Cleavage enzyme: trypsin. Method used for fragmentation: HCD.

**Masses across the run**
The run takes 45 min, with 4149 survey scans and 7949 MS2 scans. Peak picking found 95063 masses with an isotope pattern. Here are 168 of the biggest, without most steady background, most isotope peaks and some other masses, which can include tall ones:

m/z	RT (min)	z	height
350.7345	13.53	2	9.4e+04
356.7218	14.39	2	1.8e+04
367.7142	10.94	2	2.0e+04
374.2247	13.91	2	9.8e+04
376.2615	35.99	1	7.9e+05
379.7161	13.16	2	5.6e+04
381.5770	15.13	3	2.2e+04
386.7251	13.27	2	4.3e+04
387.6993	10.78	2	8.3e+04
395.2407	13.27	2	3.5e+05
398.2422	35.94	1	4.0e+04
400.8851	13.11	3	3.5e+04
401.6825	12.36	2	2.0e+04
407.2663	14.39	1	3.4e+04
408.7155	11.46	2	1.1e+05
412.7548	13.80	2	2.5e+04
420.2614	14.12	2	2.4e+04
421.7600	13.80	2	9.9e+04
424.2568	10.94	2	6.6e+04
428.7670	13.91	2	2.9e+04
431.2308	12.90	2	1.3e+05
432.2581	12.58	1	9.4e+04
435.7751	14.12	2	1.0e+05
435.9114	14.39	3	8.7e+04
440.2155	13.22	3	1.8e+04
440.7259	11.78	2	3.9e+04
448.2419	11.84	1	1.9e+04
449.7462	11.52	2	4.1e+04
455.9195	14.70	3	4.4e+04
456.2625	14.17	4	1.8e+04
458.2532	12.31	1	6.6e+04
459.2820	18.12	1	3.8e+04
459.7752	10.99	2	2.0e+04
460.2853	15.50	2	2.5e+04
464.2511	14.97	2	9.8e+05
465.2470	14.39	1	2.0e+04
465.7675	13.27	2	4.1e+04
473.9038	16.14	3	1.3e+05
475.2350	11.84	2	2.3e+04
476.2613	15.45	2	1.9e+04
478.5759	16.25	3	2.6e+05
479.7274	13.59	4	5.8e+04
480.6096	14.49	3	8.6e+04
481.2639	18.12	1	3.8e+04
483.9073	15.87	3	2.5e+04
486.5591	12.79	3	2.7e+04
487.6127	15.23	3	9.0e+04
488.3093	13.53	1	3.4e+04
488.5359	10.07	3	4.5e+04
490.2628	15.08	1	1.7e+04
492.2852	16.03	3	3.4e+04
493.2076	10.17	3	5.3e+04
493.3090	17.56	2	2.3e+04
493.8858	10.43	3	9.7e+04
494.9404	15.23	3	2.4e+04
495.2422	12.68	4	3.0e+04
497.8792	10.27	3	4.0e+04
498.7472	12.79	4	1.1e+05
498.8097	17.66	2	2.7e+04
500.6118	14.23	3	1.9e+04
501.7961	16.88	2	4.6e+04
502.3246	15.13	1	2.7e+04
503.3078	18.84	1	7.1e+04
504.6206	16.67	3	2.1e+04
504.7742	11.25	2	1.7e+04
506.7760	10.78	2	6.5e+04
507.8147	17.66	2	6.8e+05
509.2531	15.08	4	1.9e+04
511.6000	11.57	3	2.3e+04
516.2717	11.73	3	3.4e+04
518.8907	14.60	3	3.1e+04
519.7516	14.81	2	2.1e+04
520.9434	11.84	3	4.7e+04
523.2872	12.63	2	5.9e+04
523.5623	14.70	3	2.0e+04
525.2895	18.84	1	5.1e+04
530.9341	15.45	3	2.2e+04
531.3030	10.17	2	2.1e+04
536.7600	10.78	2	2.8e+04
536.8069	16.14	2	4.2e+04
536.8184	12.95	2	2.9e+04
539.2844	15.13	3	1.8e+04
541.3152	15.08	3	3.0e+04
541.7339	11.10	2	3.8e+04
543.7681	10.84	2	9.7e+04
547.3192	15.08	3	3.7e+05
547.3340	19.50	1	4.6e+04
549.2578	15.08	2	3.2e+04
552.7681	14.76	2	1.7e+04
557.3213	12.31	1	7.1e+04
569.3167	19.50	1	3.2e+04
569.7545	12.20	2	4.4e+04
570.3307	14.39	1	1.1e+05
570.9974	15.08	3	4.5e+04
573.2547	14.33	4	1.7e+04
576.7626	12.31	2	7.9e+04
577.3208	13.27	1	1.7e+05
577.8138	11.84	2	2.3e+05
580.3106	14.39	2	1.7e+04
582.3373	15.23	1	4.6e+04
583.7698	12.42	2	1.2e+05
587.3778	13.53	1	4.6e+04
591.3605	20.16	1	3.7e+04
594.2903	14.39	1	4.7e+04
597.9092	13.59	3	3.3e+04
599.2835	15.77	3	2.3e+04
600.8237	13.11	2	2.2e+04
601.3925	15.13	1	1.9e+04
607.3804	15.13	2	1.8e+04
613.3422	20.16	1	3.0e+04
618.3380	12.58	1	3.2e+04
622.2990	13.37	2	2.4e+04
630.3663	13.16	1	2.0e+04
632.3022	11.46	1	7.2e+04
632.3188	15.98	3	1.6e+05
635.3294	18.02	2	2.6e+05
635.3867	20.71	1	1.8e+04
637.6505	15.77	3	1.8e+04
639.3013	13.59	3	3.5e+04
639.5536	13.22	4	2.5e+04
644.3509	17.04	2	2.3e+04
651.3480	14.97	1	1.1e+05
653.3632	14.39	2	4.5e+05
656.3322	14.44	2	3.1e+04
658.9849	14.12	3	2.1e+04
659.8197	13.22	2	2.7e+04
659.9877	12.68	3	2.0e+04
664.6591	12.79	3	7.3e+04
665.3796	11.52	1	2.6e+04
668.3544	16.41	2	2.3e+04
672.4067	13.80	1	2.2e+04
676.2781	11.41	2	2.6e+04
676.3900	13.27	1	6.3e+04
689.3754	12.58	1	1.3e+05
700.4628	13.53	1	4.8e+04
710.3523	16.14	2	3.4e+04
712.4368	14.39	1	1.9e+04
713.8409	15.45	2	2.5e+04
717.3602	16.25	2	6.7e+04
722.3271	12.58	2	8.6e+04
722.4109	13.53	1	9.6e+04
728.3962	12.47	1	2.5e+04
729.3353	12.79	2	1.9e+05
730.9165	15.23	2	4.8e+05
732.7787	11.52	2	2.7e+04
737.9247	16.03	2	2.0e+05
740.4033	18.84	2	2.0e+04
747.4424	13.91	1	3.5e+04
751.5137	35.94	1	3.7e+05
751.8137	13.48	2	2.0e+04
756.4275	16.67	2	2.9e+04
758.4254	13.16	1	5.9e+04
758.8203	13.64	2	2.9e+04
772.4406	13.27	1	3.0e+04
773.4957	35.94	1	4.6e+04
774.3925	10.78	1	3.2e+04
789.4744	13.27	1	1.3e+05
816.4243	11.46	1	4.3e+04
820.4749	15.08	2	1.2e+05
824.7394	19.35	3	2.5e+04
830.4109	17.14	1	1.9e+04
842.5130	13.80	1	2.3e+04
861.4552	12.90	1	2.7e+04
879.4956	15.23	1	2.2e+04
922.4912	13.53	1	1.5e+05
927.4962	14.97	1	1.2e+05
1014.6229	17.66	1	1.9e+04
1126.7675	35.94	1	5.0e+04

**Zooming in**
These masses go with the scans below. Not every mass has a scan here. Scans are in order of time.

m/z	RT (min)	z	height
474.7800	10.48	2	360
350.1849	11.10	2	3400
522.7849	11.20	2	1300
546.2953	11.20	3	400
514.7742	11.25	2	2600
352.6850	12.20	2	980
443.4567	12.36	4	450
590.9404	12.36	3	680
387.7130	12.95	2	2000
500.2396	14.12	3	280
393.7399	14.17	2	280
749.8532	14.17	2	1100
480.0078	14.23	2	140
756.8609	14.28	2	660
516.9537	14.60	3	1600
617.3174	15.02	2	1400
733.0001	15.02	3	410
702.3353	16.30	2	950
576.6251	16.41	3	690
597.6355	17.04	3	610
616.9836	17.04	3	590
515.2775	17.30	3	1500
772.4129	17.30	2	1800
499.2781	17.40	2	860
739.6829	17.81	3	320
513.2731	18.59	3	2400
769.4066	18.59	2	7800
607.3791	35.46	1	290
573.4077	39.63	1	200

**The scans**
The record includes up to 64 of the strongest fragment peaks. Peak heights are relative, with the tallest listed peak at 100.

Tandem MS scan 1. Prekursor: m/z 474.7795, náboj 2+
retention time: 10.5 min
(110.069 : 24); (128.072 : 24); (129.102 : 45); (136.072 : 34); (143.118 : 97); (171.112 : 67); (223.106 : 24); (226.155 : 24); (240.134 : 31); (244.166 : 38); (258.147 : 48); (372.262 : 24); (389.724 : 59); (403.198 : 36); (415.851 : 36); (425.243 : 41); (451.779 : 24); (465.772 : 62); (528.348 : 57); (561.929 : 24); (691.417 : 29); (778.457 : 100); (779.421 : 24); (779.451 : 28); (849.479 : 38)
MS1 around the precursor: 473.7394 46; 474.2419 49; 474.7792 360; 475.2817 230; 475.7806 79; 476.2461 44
Match: VASYGVKPK (99%)
Ions assigned: 244.166 y2; 372.262 y3; 528.348 y5; 691.417 y6; 778.457 y7; 389.724 y7^2+; 849.479 y8; 425.243 y8^2+; 171.112 b2; 258.147 b3; 129.102 y1-H2O; 226.155 y2-H2O; 240.134 b3-H2O; 403.198 b4-H2O; 143.118 a2; 465.772 precursor-H2O^2+

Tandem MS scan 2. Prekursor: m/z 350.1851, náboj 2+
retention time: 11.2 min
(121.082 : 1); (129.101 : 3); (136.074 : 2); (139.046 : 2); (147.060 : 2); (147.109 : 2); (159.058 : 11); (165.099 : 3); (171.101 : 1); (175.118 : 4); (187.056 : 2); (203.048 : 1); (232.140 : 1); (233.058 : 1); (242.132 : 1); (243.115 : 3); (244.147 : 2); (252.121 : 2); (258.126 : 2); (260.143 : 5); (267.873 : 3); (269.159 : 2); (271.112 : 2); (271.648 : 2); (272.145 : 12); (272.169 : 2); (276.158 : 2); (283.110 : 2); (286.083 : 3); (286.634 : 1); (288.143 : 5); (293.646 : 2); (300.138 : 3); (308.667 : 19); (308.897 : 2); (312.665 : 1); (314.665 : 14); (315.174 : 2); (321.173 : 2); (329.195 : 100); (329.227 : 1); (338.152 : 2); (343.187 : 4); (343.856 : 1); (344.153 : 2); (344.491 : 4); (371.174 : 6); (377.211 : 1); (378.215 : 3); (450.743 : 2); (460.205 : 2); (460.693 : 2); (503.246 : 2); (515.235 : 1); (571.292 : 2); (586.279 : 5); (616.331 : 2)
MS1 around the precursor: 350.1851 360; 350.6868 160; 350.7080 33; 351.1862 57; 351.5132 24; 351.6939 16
Match: MAAPGPR (45%)
Ions assigned: 175.118 y1; 272.169 y2; 329.195 y3; 371.174 b4

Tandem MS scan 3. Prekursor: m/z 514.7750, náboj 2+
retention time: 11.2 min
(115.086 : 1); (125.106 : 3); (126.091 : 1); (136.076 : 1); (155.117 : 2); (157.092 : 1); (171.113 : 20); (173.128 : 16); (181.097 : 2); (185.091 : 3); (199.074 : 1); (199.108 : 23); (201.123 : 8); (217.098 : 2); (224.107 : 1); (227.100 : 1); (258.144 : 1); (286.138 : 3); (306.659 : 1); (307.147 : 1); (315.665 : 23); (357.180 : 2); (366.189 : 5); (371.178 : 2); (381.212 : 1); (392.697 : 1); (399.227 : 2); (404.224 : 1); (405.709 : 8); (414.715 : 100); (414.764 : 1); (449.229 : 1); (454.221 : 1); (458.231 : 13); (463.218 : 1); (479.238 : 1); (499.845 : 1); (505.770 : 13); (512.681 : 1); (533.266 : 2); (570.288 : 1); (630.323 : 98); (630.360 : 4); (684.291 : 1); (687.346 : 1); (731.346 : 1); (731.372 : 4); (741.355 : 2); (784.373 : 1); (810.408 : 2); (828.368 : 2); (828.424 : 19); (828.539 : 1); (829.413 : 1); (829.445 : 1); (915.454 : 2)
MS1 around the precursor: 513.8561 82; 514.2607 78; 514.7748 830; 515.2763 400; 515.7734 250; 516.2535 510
Match: LSPTPEQTR (99%)
Ions assigned: 404.224 y3; 533.266 y4; 630.323 y5; 315.665 y5^2+; 731.372 y6; 366.189 y6^2+; 828.424 y7; 414.715 y7^2+; 915.454 y8; 458.231 y8^2+; 201.123 b2; 399.227 b4; 306.659 y5-H2O^2+; 307.147 y5-NH3^2+; 357.180 y6-H2O^2+; 810.408 y7-H2O; 405.709 y7-H2O^2+; 449.229 y8-H2O^2+; 381.212 b4-H2O; 173.128 a2; 505.770 precursor-H2O^2+; 171.113 int PT-CO; 181.097 int PT-H2O; 185.091 int SP; 199.108 int PT; 286.138 int SPT

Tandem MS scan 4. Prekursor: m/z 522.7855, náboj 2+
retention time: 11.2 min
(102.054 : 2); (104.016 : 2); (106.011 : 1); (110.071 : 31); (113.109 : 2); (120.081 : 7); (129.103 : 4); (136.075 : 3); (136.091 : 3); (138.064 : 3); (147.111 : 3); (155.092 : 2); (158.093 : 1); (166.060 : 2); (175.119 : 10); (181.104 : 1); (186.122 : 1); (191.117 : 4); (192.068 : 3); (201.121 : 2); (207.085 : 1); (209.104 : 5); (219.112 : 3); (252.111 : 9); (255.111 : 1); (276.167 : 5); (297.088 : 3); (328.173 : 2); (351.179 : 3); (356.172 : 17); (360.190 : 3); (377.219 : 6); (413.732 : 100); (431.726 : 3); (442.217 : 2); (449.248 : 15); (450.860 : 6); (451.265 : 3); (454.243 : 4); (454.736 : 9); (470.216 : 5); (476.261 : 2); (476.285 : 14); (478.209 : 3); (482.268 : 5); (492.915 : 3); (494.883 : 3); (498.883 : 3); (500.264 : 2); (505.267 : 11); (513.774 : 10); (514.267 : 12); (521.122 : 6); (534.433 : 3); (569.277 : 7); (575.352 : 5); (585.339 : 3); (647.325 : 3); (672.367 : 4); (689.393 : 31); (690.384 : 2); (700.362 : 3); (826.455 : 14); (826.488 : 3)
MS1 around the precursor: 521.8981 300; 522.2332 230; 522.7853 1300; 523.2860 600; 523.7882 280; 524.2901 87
Match: FAHNVVTTR (99%)
Ions assigned: 175.119 y1; 276.167 y2; 377.219 y3; 476.285 y4; 575.352 y5; 689.393 y6; 826.455 y7; 413.732 y7^2+; 449.248 y8^2+; 219.112 b2; 356.172 b3; 470.216 b4; 569.277 b5; 158.093 y1-NH3; 360.190 y3-NH3; 672.367 y6-NH3; 191.117 a2; 328.173 a3; 442.217 a4; 513.774 precursor-H2O^2+; 514.267 precursor-NH3^2+; 209.104 int AH; 252.111 int HN; 351.179 int HNV; 110.071 Imm-H; 120.081 Imm-F

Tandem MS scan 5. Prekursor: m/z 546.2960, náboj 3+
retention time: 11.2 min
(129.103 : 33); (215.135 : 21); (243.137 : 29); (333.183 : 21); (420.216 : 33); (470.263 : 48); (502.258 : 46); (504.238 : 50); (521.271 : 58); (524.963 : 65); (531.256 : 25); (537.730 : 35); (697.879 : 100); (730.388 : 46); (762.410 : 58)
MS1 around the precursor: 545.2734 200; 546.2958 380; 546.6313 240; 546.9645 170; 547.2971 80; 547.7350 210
Match: IETM[Oxidation]REKVLTSSAR (90%)
Ions assigned: 333.183 y3; 420.216 y4; 521.271 y5; 697.879 y12^2+; 762.410 y13^2+; 243.137 b2; 502.258 b8^2+; 504.238 y5-NH3; 215.135 a2; 524.963 precursor-CH4SO^3+

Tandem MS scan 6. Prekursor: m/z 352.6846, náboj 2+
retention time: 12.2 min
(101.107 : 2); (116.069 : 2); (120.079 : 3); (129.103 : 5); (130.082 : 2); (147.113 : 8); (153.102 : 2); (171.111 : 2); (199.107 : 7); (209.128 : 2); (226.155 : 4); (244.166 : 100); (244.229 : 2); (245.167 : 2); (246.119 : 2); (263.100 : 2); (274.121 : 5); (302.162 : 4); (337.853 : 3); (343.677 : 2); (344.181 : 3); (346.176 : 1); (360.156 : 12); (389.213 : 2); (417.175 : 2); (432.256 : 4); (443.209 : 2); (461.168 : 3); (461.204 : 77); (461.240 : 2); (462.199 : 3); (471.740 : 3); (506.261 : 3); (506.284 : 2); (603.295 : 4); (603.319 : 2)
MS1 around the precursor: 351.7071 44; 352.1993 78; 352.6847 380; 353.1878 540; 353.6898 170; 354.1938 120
Match: QASSSPK (15%); alternatively TPNSASK (10%)
Ions assigned, taking the likeliest candidate: 147.113 y1; 244.166 y2; 461.204 b5; 129.103 y1-H2O; 226.155 y2-H2O; 343.677 precursor-H2O^2+; 101.107 Imm-K

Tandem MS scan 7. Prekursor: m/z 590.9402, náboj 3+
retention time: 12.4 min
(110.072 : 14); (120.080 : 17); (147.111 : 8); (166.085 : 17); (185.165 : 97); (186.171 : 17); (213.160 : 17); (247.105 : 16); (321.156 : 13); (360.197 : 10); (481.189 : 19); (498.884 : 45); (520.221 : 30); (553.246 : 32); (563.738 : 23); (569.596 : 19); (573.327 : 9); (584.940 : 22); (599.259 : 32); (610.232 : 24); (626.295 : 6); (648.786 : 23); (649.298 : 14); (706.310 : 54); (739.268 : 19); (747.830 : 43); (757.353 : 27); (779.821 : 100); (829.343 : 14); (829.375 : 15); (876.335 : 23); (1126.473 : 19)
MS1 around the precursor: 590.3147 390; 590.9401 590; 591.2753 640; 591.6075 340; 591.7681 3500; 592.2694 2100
Match: LVM[Oxidation]DVAHIHEEC[Carbamidomethyl]C[Propionamide]K (90%)
Ions assigned: 147.111 y1; 321.156 y2; 481.189 y3; 610.232 y4; 739.268 y5; 876.335 y6; 1126.473 y8; 563.738 y8^2+; 599.259 y9^2+; 648.786 y10^2+; 706.310 y11^2+; 779.821 y12^2+; 520.221 y12^3+; 829.375 y13^2+; 213.160 b2; 360.197 b3; 747.830 y12-CH4SO^2+; 185.165 a2; 584.940 precursor-H2O^3+; 110.072 Imm-H

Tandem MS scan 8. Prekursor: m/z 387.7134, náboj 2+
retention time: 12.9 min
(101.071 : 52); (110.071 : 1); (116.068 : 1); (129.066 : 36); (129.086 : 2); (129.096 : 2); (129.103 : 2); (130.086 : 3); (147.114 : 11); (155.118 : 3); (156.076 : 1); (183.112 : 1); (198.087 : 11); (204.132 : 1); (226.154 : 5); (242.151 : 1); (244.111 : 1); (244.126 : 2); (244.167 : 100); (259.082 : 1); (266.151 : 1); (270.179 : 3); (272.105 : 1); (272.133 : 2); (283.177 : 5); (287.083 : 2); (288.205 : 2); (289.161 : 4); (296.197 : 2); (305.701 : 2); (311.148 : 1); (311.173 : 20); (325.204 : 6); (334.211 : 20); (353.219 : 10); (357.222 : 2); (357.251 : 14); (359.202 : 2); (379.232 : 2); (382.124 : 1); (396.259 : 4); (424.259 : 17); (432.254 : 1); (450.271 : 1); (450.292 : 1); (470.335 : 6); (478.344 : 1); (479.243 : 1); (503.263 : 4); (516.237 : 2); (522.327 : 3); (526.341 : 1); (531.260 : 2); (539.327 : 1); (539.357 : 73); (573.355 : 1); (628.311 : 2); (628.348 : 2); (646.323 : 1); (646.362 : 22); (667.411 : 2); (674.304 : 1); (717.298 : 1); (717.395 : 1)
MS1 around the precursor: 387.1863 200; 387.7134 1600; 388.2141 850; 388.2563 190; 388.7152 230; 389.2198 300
Match: GC[Carbamidomethyl]LSLPK (40%); alternatively SGVC[Propionamide]IPK (15%)
Ions assigned, taking the likeliest candidate: 147.114 y1; 244.167 y2; 357.251 y3; 717.395 y6; 359.202 y6^2+; 531.260 b5; 628.311 b6; 129.103 y1-H2O; 130.086 y1-NH3; 226.154 y2-H2O; 539.357 y5-H2O; 270.179 y5-H2O^2+; 503.263 a5

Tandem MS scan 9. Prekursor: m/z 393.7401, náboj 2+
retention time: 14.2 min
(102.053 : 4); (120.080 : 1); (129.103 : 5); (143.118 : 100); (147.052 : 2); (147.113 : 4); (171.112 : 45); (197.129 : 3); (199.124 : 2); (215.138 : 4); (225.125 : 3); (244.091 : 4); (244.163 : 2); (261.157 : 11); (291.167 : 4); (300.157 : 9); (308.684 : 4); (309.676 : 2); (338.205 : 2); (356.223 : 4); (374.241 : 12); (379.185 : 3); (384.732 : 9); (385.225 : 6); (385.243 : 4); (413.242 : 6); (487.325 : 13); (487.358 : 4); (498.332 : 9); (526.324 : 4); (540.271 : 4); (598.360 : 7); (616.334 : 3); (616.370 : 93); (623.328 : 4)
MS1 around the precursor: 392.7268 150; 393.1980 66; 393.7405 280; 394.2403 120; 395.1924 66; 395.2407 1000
Match: GIEILNK (98%)
Ions assigned: 147.113 y1; 261.157 y2; 374.241 y3; 487.325 y4; 244.163 y4^2+; 616.370 y5; 308.684 y5^2+; 171.112 b2; 300.157 b3; 413.242 b4; 526.324 b5; 129.103 y1-H2O; 598.360 y5-H2O; 356.223 y6-H2O^2+; 143.118 a2; 385.243 a4; 498.332 a5; 384.732 precursor-H2O^2+; 385.225 precursor-NH3^2+

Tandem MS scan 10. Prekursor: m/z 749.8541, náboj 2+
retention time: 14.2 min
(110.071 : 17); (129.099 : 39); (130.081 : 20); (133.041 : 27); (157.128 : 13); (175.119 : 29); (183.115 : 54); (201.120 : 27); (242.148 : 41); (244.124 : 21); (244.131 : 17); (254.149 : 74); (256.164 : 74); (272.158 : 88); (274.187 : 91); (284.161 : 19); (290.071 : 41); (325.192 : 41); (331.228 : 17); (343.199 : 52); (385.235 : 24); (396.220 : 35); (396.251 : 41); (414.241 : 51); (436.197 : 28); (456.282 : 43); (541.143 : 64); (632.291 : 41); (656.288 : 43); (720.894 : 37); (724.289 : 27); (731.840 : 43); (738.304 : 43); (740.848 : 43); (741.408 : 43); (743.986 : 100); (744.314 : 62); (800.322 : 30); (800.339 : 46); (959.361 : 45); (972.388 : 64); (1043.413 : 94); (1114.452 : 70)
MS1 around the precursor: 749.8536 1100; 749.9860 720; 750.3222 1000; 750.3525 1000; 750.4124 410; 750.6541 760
Match: LSALAAGDGSGYTC[Carbamidomethyl]R (99%)
Ions assigned: 175.119 y1; 436.197 y3; 656.288 y5; 800.339 y7; 972.388 y9; 1043.413 y10; 1114.452 y11; 201.120 b2; 272.158 b3; 456.282 b5; 183.115 b2-H2O; 254.149 b3-H2O; 740.848 precursor-H2O^2+; 256.164 int ALA; 343.199 int SALA

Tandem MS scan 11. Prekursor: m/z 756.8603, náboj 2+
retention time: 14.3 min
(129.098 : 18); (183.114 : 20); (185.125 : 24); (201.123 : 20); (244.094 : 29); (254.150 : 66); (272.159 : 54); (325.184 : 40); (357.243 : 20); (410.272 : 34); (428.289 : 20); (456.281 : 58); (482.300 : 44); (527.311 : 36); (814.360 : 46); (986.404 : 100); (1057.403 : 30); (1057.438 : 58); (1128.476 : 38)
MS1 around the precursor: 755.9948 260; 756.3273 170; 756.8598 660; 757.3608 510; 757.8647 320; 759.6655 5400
Match: LSALAAGDGSGYTC[Carbamidomethyl]R[Methyl] (30%)
Ions assigned: 814.360 y7; 986.404 y9; 1057.438 y10; 1128.476 y11; 201.123 b2; 272.159 b3; 456.281 b5; 527.311 b6; 183.114 b2-H2O; 254.150 b3-H2O; 428.289 a5; 244.094 int AGD

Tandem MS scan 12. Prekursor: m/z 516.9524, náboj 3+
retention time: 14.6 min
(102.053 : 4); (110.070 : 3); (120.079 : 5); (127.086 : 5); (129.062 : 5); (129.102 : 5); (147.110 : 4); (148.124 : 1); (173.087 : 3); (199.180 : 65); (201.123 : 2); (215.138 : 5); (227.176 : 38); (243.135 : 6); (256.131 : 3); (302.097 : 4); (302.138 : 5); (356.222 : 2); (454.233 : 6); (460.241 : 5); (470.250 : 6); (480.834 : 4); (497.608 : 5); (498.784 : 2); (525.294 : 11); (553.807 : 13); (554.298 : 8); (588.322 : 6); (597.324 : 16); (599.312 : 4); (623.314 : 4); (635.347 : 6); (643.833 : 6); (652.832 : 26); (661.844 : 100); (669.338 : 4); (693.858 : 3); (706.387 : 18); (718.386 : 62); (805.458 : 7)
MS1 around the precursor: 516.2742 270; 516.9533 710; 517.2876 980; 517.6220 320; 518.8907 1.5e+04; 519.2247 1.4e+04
Match: LIESLITMTSRD[Methyl]R (20%); alternatively LIESLITMTSR[Methyl]DR (15%)
Ions assigned, taking the likeliest candidate: 553.807 y9^2+; 597.324 y10^2+; 661.844 y11^2+; 718.386 y12^2+; 227.176 b2; 356.222 b3; 588.322 y10-H2O^2+; 652.832 y11-H2O^2+; 199.180 a2; 201.123 int SL; 243.135 int IE

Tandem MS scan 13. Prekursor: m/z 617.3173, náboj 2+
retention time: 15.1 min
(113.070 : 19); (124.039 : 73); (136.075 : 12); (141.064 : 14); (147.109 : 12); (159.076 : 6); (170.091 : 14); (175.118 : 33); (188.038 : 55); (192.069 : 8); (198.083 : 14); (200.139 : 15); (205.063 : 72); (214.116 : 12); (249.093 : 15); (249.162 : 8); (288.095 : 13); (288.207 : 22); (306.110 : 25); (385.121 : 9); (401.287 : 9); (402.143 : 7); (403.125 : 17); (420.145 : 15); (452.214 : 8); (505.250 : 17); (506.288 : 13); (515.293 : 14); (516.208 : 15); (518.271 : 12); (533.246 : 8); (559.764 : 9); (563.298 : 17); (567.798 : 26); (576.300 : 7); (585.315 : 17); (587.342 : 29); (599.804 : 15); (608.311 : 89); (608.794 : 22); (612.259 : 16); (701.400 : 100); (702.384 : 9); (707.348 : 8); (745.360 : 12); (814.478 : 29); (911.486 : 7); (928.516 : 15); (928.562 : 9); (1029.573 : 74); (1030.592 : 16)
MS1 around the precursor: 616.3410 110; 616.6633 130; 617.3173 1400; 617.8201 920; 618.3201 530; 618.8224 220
Match: GM[Oxidation]TNINDALLR (99%)
Ions assigned: 175.118 y1; 288.207 y2; 401.287 y3; 587.342 y5; 701.400 y6; 814.478 y7; 928.516 y8; 1029.573 y9; 515.293 y9^2+; 205.063 b2; 306.110 b3; 533.246 b5; 911.486 y8-NH3; 506.288 y9-H2O^2+; 141.064 b2-CH4SO; 402.143 b4-H2O; 403.125 b4-NH3; 516.208 b5-NH3; 585.315 precursor-CH4SO^2+; 608.311 precursor-H2O^2+; 608.794 precursor-NH3^2+; 249.093 int M[Oxidation]T

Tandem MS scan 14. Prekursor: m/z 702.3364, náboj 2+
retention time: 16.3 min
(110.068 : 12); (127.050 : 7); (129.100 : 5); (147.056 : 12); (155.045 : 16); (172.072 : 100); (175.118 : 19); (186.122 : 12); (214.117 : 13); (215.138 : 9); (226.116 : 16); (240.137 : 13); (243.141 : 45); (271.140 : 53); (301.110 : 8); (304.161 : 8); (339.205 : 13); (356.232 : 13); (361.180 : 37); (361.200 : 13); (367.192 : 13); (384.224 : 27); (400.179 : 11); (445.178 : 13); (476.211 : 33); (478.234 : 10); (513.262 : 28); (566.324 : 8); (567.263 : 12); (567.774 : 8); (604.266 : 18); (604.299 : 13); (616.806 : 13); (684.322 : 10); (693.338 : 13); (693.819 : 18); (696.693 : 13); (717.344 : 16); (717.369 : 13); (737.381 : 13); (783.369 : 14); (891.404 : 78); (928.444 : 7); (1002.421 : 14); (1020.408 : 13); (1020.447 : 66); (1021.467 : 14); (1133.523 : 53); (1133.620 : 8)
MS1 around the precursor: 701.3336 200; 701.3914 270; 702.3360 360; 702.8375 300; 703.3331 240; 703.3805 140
Match: GNVLEC[Propionamide]LQDGER (90%)
Ions assigned: 175.118 y1; 304.161 y2; 361.180 y3; 476.211 y4; 604.266 y5; 717.344 y6; 891.404 y7; 1020.447 y8; 1133.523 y9; 567.263 y9^2+; 616.806 y10^2+; 172.072 b2; 271.140 b3; 384.224 b4; 513.262 b5; 928.444 b8; 1002.421 y8-H2O; 155.045 b2-NH3; 367.192 b4-NH3; 783.369 b7-NH3; 243.141 a3; 693.338 precursor-H2O^2+; 693.819 precursor-NH3^2+; 186.122 int NV-CO; 214.117 int NV

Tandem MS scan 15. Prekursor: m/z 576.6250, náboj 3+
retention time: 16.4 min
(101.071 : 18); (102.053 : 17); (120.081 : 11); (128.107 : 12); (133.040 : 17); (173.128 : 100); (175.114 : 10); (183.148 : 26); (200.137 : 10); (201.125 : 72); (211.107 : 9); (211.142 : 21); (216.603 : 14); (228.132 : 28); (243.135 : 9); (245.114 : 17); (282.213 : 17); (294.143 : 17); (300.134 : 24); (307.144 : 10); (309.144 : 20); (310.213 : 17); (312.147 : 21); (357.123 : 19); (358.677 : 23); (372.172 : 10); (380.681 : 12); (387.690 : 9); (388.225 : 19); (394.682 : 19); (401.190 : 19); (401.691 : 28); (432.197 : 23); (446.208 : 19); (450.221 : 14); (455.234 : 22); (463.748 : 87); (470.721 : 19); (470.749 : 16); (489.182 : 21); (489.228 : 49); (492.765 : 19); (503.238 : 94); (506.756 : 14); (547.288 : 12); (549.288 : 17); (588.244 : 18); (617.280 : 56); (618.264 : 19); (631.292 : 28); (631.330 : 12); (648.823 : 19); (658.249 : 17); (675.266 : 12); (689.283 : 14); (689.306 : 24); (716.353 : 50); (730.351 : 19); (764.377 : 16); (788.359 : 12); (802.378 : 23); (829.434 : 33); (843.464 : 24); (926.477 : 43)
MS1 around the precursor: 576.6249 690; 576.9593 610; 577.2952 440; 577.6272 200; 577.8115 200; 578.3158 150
Match: TVE[Methyl]AC[Carbamidomethyl]NLPIVQGPC[Carbamidomethyl]R (80%)
Ions assigned: 432.197 y3; 216.603 y3^2+; 489.228 y4; 245.114 y4^2+; 617.280 y5; 309.144 y5^2+; 716.353 y6; 358.677 y6^2+; 829.434 y7; 926.477 y8; 463.748 y8^2+; 764.377 y13^2+; 201.125 b2; 689.283 b6; 802.378 b7; 455.234 y8-NH3^2+; 648.823 y11-NH3^2+; 173.128 a2; 183.148 int LP-CO; 200.137 int NL-CO; 211.142 int LP; 228.132 int NL; 243.135 int VE[Methyl]; 310.213 int PIV; 101.071 Imm-Q

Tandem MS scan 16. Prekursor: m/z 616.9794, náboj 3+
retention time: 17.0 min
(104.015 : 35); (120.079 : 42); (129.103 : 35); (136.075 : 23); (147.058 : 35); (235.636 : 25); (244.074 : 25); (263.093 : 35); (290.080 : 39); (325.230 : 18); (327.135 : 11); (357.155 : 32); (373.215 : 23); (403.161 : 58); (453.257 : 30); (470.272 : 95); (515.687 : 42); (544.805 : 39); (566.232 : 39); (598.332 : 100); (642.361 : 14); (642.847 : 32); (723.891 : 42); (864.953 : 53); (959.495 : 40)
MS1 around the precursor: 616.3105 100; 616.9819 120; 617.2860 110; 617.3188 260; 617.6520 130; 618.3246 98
Match: not identified

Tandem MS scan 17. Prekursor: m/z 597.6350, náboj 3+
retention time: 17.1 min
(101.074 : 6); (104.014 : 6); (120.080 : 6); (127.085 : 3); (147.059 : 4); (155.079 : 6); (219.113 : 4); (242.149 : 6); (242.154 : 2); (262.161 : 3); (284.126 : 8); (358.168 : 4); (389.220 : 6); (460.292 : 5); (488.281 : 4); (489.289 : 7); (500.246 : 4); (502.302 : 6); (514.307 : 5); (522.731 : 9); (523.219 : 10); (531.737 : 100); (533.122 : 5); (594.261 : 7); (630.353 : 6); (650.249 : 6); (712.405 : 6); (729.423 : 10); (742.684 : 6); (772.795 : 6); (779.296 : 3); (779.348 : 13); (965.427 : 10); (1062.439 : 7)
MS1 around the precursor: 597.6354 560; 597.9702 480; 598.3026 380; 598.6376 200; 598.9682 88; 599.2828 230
Match: LQAFLGVPGEGQGC[Carbamidomethyl]TSR[Methyl] (35%)
Ions assigned: 594.261 y5; 779.348 y7; 965.427 y9; 1062.439 y10; 531.737 y10^2+; 242.149 b2; 630.353 b6; 729.423 b7; 522.731 y10-H2O^2+; 523.219 y10-NH3^2+; 712.405 b7-NH3; 127.085 int PG-CO; 155.079 int PG; 219.113 int AF; 120.080 Imm-F

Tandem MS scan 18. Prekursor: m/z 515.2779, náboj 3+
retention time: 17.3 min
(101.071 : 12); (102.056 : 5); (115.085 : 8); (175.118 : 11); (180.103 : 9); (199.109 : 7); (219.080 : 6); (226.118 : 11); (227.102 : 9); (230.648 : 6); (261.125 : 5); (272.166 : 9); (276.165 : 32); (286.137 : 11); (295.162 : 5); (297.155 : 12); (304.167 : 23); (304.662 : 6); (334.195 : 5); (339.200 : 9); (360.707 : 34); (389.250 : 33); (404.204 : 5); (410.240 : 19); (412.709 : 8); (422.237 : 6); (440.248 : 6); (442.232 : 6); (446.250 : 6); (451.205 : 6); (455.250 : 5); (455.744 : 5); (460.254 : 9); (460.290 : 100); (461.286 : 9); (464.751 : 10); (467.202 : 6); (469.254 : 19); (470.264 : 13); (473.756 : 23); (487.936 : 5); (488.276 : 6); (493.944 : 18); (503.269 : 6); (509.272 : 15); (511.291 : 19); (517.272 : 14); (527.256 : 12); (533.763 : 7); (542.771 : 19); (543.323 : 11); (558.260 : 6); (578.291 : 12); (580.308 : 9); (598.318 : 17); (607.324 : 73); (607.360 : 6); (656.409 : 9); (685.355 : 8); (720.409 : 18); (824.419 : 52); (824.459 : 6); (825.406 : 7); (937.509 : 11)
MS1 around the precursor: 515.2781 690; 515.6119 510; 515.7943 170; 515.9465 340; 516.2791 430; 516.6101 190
Match: APQLTSPELM[Oxidation]ALTR (98%)
Ions assigned: 175.118 y1; 276.165 y2; 389.250 y3; 460.290 y4; 230.648 y4^2+; 607.324 y5; 304.167 y5^2+; 720.409 y6; 360.707 y6^2+; 473.756 y8^2+; 517.272 y9^2+; 297.155 b3; 410.240 b4; 511.291 b5; 598.318 b6; 824.419 b8; 937.509 b9; 543.323 y5-CH4SO; 272.166 y5-CH4SO^2+; 295.162 y5-H2O^2+; 656.409 y6-CH4SO; 464.751 y8-H2O^2+; 580.308 b6-H2O; 493.944 precursor-CH4SO^3+; 509.272 precursor-H2O^3+; 199.109 int PE-CO; 219.080 int M[Oxidation]A; 226.118 int PQ; 227.102 int PE; 261.125 int LM[Oxidation]; 286.137 int TSP; 440.248 int PQLT; 558.260 int PELM[Oxidation]A; 101.071 Imm-Q; 102.056 Imm-E

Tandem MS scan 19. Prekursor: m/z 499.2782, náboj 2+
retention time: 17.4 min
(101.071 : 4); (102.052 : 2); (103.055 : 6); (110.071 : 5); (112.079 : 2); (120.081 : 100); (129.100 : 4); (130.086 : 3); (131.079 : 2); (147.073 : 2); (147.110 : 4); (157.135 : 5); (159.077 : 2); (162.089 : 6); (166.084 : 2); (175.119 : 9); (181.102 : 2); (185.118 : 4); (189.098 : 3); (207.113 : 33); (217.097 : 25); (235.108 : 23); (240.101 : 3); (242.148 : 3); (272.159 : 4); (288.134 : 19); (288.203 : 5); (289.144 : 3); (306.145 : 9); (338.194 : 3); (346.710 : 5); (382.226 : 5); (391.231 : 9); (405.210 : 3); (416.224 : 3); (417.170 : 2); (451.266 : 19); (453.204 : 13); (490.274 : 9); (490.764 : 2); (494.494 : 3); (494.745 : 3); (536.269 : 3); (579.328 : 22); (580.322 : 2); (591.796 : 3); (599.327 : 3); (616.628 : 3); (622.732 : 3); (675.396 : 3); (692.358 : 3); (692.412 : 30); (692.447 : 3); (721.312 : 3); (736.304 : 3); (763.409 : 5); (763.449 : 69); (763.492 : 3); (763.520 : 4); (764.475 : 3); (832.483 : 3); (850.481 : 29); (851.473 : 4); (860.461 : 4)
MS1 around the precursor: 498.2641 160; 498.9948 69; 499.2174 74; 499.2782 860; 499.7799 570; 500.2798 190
Match: FSALQYLR (99%)
Ions assigned: 175.119 y1; 288.203 y2; 451.266 y3; 579.328 y4; 692.412 y5; 346.710 y5^2+; 763.449 y6; 382.226 y6^2+; 850.481 y7; 235.108 b2; 306.145 b3; 338.194 y5-NH3^2+; 217.097 b2-H2O; 288.134 b3-H2O; 207.113 a2; 490.274 precursor-H2O^2+; 490.764 precursor-NH3^2+; 159.077 int SA; 242.148 int LQ; 272.159 int SAL; 101.071 Imm-Q; 120.081 Imm-F

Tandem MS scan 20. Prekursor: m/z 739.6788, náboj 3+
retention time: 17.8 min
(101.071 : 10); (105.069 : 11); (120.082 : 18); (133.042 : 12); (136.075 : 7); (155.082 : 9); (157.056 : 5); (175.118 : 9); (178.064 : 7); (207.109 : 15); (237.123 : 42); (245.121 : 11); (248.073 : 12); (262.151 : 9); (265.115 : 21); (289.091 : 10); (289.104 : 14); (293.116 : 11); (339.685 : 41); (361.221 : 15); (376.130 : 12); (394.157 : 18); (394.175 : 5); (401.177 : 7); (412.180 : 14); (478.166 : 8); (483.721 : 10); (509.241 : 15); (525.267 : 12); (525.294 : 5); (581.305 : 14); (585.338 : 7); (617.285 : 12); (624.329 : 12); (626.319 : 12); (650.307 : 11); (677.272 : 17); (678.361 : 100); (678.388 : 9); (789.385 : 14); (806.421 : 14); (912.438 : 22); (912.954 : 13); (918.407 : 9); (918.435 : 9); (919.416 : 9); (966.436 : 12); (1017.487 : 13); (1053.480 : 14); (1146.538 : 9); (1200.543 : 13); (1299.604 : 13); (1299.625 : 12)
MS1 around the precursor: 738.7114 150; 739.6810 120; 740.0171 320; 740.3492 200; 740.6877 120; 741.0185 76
Match: TYEPGEQIVFSC[Carbamidomethyl]QPGYVSR (90%)
Ions assigned: 175.118 y1; 262.151 y2; 361.221 y3; 581.305 y5; 678.361 y6; 339.685 y6^2+; 806.421 y7; 966.436 y8; 483.721 y8^2+; 1053.480 y9; 1200.543 y10; 1299.625 y11; 650.307 y11^2+; 912.438 y16^2+; 265.115 b2; 394.157 b3; 677.272 b6; 918.407 b8; 1017.487 b9; 245.121 y2-NH3; 789.385 y7-NH3; 1146.538 b10-H2O; 237.123 a2; 155.082 int PG; 376.130 int SC[Carbamidomethyl]Q; 412.180 int PGEQ; 525.267 int PGEQI; 624.329 int PGEQIV; 101.071 Imm-Q; 120.082 Imm-F; 133.042 Imm-C(cam); 136.075 Imm-Y; 919.416 b8 M+1

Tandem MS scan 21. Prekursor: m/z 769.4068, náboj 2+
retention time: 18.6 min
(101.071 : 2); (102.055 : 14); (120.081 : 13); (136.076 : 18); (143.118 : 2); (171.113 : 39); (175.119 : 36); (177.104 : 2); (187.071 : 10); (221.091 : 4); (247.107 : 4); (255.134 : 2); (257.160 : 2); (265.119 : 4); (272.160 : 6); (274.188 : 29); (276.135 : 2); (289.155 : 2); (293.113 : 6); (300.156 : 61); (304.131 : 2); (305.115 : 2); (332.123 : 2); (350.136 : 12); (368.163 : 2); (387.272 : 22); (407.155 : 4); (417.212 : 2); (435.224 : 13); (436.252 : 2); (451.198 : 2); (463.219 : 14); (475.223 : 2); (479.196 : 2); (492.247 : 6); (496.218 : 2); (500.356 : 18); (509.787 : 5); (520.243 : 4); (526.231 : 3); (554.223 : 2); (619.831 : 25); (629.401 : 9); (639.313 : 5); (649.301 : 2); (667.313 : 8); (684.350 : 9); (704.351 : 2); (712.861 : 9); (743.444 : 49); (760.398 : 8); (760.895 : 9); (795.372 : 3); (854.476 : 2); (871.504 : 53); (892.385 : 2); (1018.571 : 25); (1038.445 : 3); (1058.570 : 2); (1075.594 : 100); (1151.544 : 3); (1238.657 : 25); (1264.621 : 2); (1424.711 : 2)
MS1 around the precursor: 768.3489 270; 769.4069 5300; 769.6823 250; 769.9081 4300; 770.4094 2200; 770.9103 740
Match: LGEYGFQNELIVR (99%)
Ions assigned: 175.119 y1; 274.188 y2; 387.272 y3; 500.356 y4; 629.401 y5; 743.444 y6; 871.504 y7; 436.252 y7^2+; 1018.571 y8; 509.787 y8^2+; 1075.594 y9; 1238.657 y10; 619.831 y10^2+; 684.350 y11^2+; 1424.711 y12; 712.861 y12^2+; 171.113 b2; 300.156 b3; 463.219 b4; 520.243 b5; 667.313 b6; 795.372 b7; 1038.445 b9; 1151.544 b10; 1264.621 b11; 257.160 y2-NH3; 854.476 y7-NH3; 1058.570 y9-NH3; 704.351 y12-NH3^2+; 649.301 b6-H2O; 892.385 b8-NH3; 143.118 a2; 272.160 a3; 435.224 a4; 492.247 a5; 639.313 a6; 760.398 precursor-H2O^2+; 760.895 precursor-NH3^2+; 187.071 int GE; 221.091 int YG; 265.119 int EY-CO; 276.135 int FQ; 293.113 int EY; 332.123 int GEY-H2O; 350.136 int GEY; 368.163 int YGF; 407.155 int GEYG; 496.218 int YGFQ; 101.071 Imm-Q; 102.055 Imm-E; 120.081 Imm-F; 136.076 Imm-Y

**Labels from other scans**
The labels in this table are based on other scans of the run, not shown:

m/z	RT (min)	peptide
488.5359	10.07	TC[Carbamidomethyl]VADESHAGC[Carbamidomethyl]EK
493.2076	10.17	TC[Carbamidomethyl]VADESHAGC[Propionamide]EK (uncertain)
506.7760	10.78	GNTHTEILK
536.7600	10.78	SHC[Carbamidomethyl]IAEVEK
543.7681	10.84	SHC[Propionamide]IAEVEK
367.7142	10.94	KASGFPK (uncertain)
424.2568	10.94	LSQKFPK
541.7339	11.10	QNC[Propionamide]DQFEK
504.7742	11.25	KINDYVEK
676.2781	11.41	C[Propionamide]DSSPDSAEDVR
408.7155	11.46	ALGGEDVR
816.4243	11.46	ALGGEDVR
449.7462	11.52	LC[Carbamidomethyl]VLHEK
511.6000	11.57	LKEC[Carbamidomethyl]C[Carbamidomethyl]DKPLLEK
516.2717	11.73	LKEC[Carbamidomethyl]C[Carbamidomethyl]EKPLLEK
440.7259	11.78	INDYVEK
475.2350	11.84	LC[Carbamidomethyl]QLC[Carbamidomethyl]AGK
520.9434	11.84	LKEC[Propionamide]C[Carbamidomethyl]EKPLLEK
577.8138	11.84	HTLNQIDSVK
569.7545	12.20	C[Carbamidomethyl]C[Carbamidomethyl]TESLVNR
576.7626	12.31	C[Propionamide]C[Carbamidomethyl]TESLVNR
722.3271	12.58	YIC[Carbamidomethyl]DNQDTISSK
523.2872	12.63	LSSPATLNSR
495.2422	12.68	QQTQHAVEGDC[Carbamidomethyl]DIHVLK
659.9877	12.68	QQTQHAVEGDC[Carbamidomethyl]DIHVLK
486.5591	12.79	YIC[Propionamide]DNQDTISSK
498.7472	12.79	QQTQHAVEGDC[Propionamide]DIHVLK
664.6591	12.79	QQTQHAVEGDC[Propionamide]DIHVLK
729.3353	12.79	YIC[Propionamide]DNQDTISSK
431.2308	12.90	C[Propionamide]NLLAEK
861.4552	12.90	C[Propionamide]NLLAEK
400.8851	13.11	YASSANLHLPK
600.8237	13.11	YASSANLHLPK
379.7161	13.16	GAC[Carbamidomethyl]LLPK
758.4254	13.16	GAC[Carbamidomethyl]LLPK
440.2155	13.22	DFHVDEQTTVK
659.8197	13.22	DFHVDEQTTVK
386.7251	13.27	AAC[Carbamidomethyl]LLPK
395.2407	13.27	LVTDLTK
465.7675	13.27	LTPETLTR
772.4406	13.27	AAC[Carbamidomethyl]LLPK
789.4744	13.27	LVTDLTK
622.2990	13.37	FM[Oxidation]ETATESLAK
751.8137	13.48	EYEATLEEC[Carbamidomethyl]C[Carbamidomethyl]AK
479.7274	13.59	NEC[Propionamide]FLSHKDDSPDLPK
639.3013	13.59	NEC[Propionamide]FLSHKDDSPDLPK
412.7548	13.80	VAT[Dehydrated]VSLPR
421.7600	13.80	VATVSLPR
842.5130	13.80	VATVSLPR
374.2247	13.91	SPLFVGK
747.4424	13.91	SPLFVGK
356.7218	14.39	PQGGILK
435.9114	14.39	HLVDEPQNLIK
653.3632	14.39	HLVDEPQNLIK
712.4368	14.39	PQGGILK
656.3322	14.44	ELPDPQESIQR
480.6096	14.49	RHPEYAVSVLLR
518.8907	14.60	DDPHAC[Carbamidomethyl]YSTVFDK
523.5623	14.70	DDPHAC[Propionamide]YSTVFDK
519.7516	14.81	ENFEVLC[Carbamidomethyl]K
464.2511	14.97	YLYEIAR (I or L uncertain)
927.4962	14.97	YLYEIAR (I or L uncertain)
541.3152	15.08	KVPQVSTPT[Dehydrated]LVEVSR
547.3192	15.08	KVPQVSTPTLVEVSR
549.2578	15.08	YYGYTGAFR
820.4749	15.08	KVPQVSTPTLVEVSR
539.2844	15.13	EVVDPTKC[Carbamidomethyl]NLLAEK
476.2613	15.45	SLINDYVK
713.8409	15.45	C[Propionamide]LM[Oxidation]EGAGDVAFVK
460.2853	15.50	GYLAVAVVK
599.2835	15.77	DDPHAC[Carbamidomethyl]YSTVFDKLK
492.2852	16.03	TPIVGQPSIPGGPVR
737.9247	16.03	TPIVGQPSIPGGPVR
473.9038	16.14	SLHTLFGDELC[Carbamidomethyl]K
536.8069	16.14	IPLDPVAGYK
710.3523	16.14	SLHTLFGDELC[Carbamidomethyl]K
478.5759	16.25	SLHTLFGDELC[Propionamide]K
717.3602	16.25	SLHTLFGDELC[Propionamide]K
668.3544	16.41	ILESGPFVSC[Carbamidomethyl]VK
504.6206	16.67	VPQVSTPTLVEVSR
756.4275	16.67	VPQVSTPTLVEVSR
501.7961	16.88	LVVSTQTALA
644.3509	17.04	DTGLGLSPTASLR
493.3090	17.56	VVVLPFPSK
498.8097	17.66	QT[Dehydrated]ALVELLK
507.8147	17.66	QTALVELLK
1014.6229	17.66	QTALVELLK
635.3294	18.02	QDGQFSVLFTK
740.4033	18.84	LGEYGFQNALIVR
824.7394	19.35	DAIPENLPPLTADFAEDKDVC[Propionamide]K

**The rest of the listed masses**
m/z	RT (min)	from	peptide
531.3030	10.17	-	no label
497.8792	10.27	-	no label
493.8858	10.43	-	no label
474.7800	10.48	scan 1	VASYGVKPK
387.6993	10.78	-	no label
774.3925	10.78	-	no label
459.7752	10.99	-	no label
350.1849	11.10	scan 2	MAAPGPR (only a guess)
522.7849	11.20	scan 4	FAHNVVTTR
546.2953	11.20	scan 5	IETM[Oxidation]REKVLTSSAR
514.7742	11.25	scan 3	LSPTPEQTR
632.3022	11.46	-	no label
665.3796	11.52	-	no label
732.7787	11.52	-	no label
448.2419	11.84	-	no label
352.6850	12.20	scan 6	QASSSPK (only a guess)
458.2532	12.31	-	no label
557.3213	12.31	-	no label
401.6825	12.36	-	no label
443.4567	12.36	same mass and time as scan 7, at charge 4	LVM[Oxidation]DVAHIHEEC[Carbamidomethyl]C[Propionamide]K
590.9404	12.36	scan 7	LVM[Oxidation]DVAHIHEEC[Carbamidomethyl]C[Propionamide]K
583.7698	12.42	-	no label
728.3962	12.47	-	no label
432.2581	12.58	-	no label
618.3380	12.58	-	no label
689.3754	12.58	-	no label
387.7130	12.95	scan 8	GC[Carbamidomethyl]LSLPK (only a guess)
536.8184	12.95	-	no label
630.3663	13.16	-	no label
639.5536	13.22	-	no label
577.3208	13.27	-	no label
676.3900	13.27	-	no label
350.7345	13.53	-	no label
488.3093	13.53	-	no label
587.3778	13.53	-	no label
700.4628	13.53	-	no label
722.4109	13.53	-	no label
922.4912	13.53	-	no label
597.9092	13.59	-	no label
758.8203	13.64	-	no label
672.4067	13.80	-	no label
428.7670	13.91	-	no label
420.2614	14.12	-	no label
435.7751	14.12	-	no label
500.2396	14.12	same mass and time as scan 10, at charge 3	LSALAAGDGSGYTC[Carbamidomethyl]R
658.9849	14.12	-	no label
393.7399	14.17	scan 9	GIEILNK
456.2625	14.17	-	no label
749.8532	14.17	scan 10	LSALAAGDGSGYTC[Carbamidomethyl]R
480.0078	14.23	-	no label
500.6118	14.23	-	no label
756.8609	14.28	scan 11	LSALAAGDGSGYTC[Carbamidomethyl]R[Methyl] (only a guess)
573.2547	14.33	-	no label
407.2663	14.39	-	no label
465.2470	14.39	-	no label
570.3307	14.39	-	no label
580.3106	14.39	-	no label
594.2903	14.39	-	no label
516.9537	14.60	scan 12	LIESLITMTSRD[Methyl]R (only a guess)
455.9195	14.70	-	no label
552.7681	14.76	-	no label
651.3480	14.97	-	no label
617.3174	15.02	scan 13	GM[Oxidation]TNINDALLR
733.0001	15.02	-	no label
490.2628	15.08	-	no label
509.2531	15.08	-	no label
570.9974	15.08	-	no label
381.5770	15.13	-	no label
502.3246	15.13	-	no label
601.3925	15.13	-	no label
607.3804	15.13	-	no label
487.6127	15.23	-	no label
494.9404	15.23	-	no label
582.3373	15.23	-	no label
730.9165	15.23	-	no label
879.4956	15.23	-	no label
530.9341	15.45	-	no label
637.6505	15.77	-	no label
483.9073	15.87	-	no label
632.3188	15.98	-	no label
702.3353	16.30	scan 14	GNVLEC[Propionamide]LQDGER
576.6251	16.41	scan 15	TVE[Methyl]AC[Carbamidomethyl]NLPIVQGPC[Carbamidomethyl]R (uncertain)
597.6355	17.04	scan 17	LQAFLGVPGEGQGC[Carbamidomethyl]TSR[Methyl] (only a guess)
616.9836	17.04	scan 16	no label
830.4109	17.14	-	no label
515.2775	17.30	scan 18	APQLTSPELM[Oxidation]ALTR
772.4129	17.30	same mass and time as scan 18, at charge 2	APQLTSPELM[Oxidation]ALTR
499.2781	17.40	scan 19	FSALQYLR
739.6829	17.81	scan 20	TYEPGEQIVFSC[Carbamidomethyl]QPGYVSR
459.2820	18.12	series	likely an ethoxylated polymer, one of a series 44.026 Da apart in neutral mass
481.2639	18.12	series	likely an ethoxylated polymer, one of a series 44.026 Da apart in neutral mass
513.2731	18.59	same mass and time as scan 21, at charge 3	LGEYGFQNELIVR
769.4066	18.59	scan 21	LGEYGFQNELIVR
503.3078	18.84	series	likely an ethoxylated polymer, one of a series 44.026 Da apart in neutral mass
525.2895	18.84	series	likely an ethoxylated polymer, one of a series 44.026 Da apart in neutral mass
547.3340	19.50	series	likely an ethoxylated polymer, one of a series 44.026 Da apart in neutral mass
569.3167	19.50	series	likely an ethoxylated polymer, one of a series 44.026 Da apart in neutral mass
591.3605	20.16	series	likely an ethoxylated polymer, one of a series 44.026 Da apart in neutral mass
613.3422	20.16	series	likely an ethoxylated polymer, one of a series 44.026 Da apart in neutral mass
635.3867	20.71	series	likely an ethoxylated polymer, one of a series 44.026 Da apart in neutral mass
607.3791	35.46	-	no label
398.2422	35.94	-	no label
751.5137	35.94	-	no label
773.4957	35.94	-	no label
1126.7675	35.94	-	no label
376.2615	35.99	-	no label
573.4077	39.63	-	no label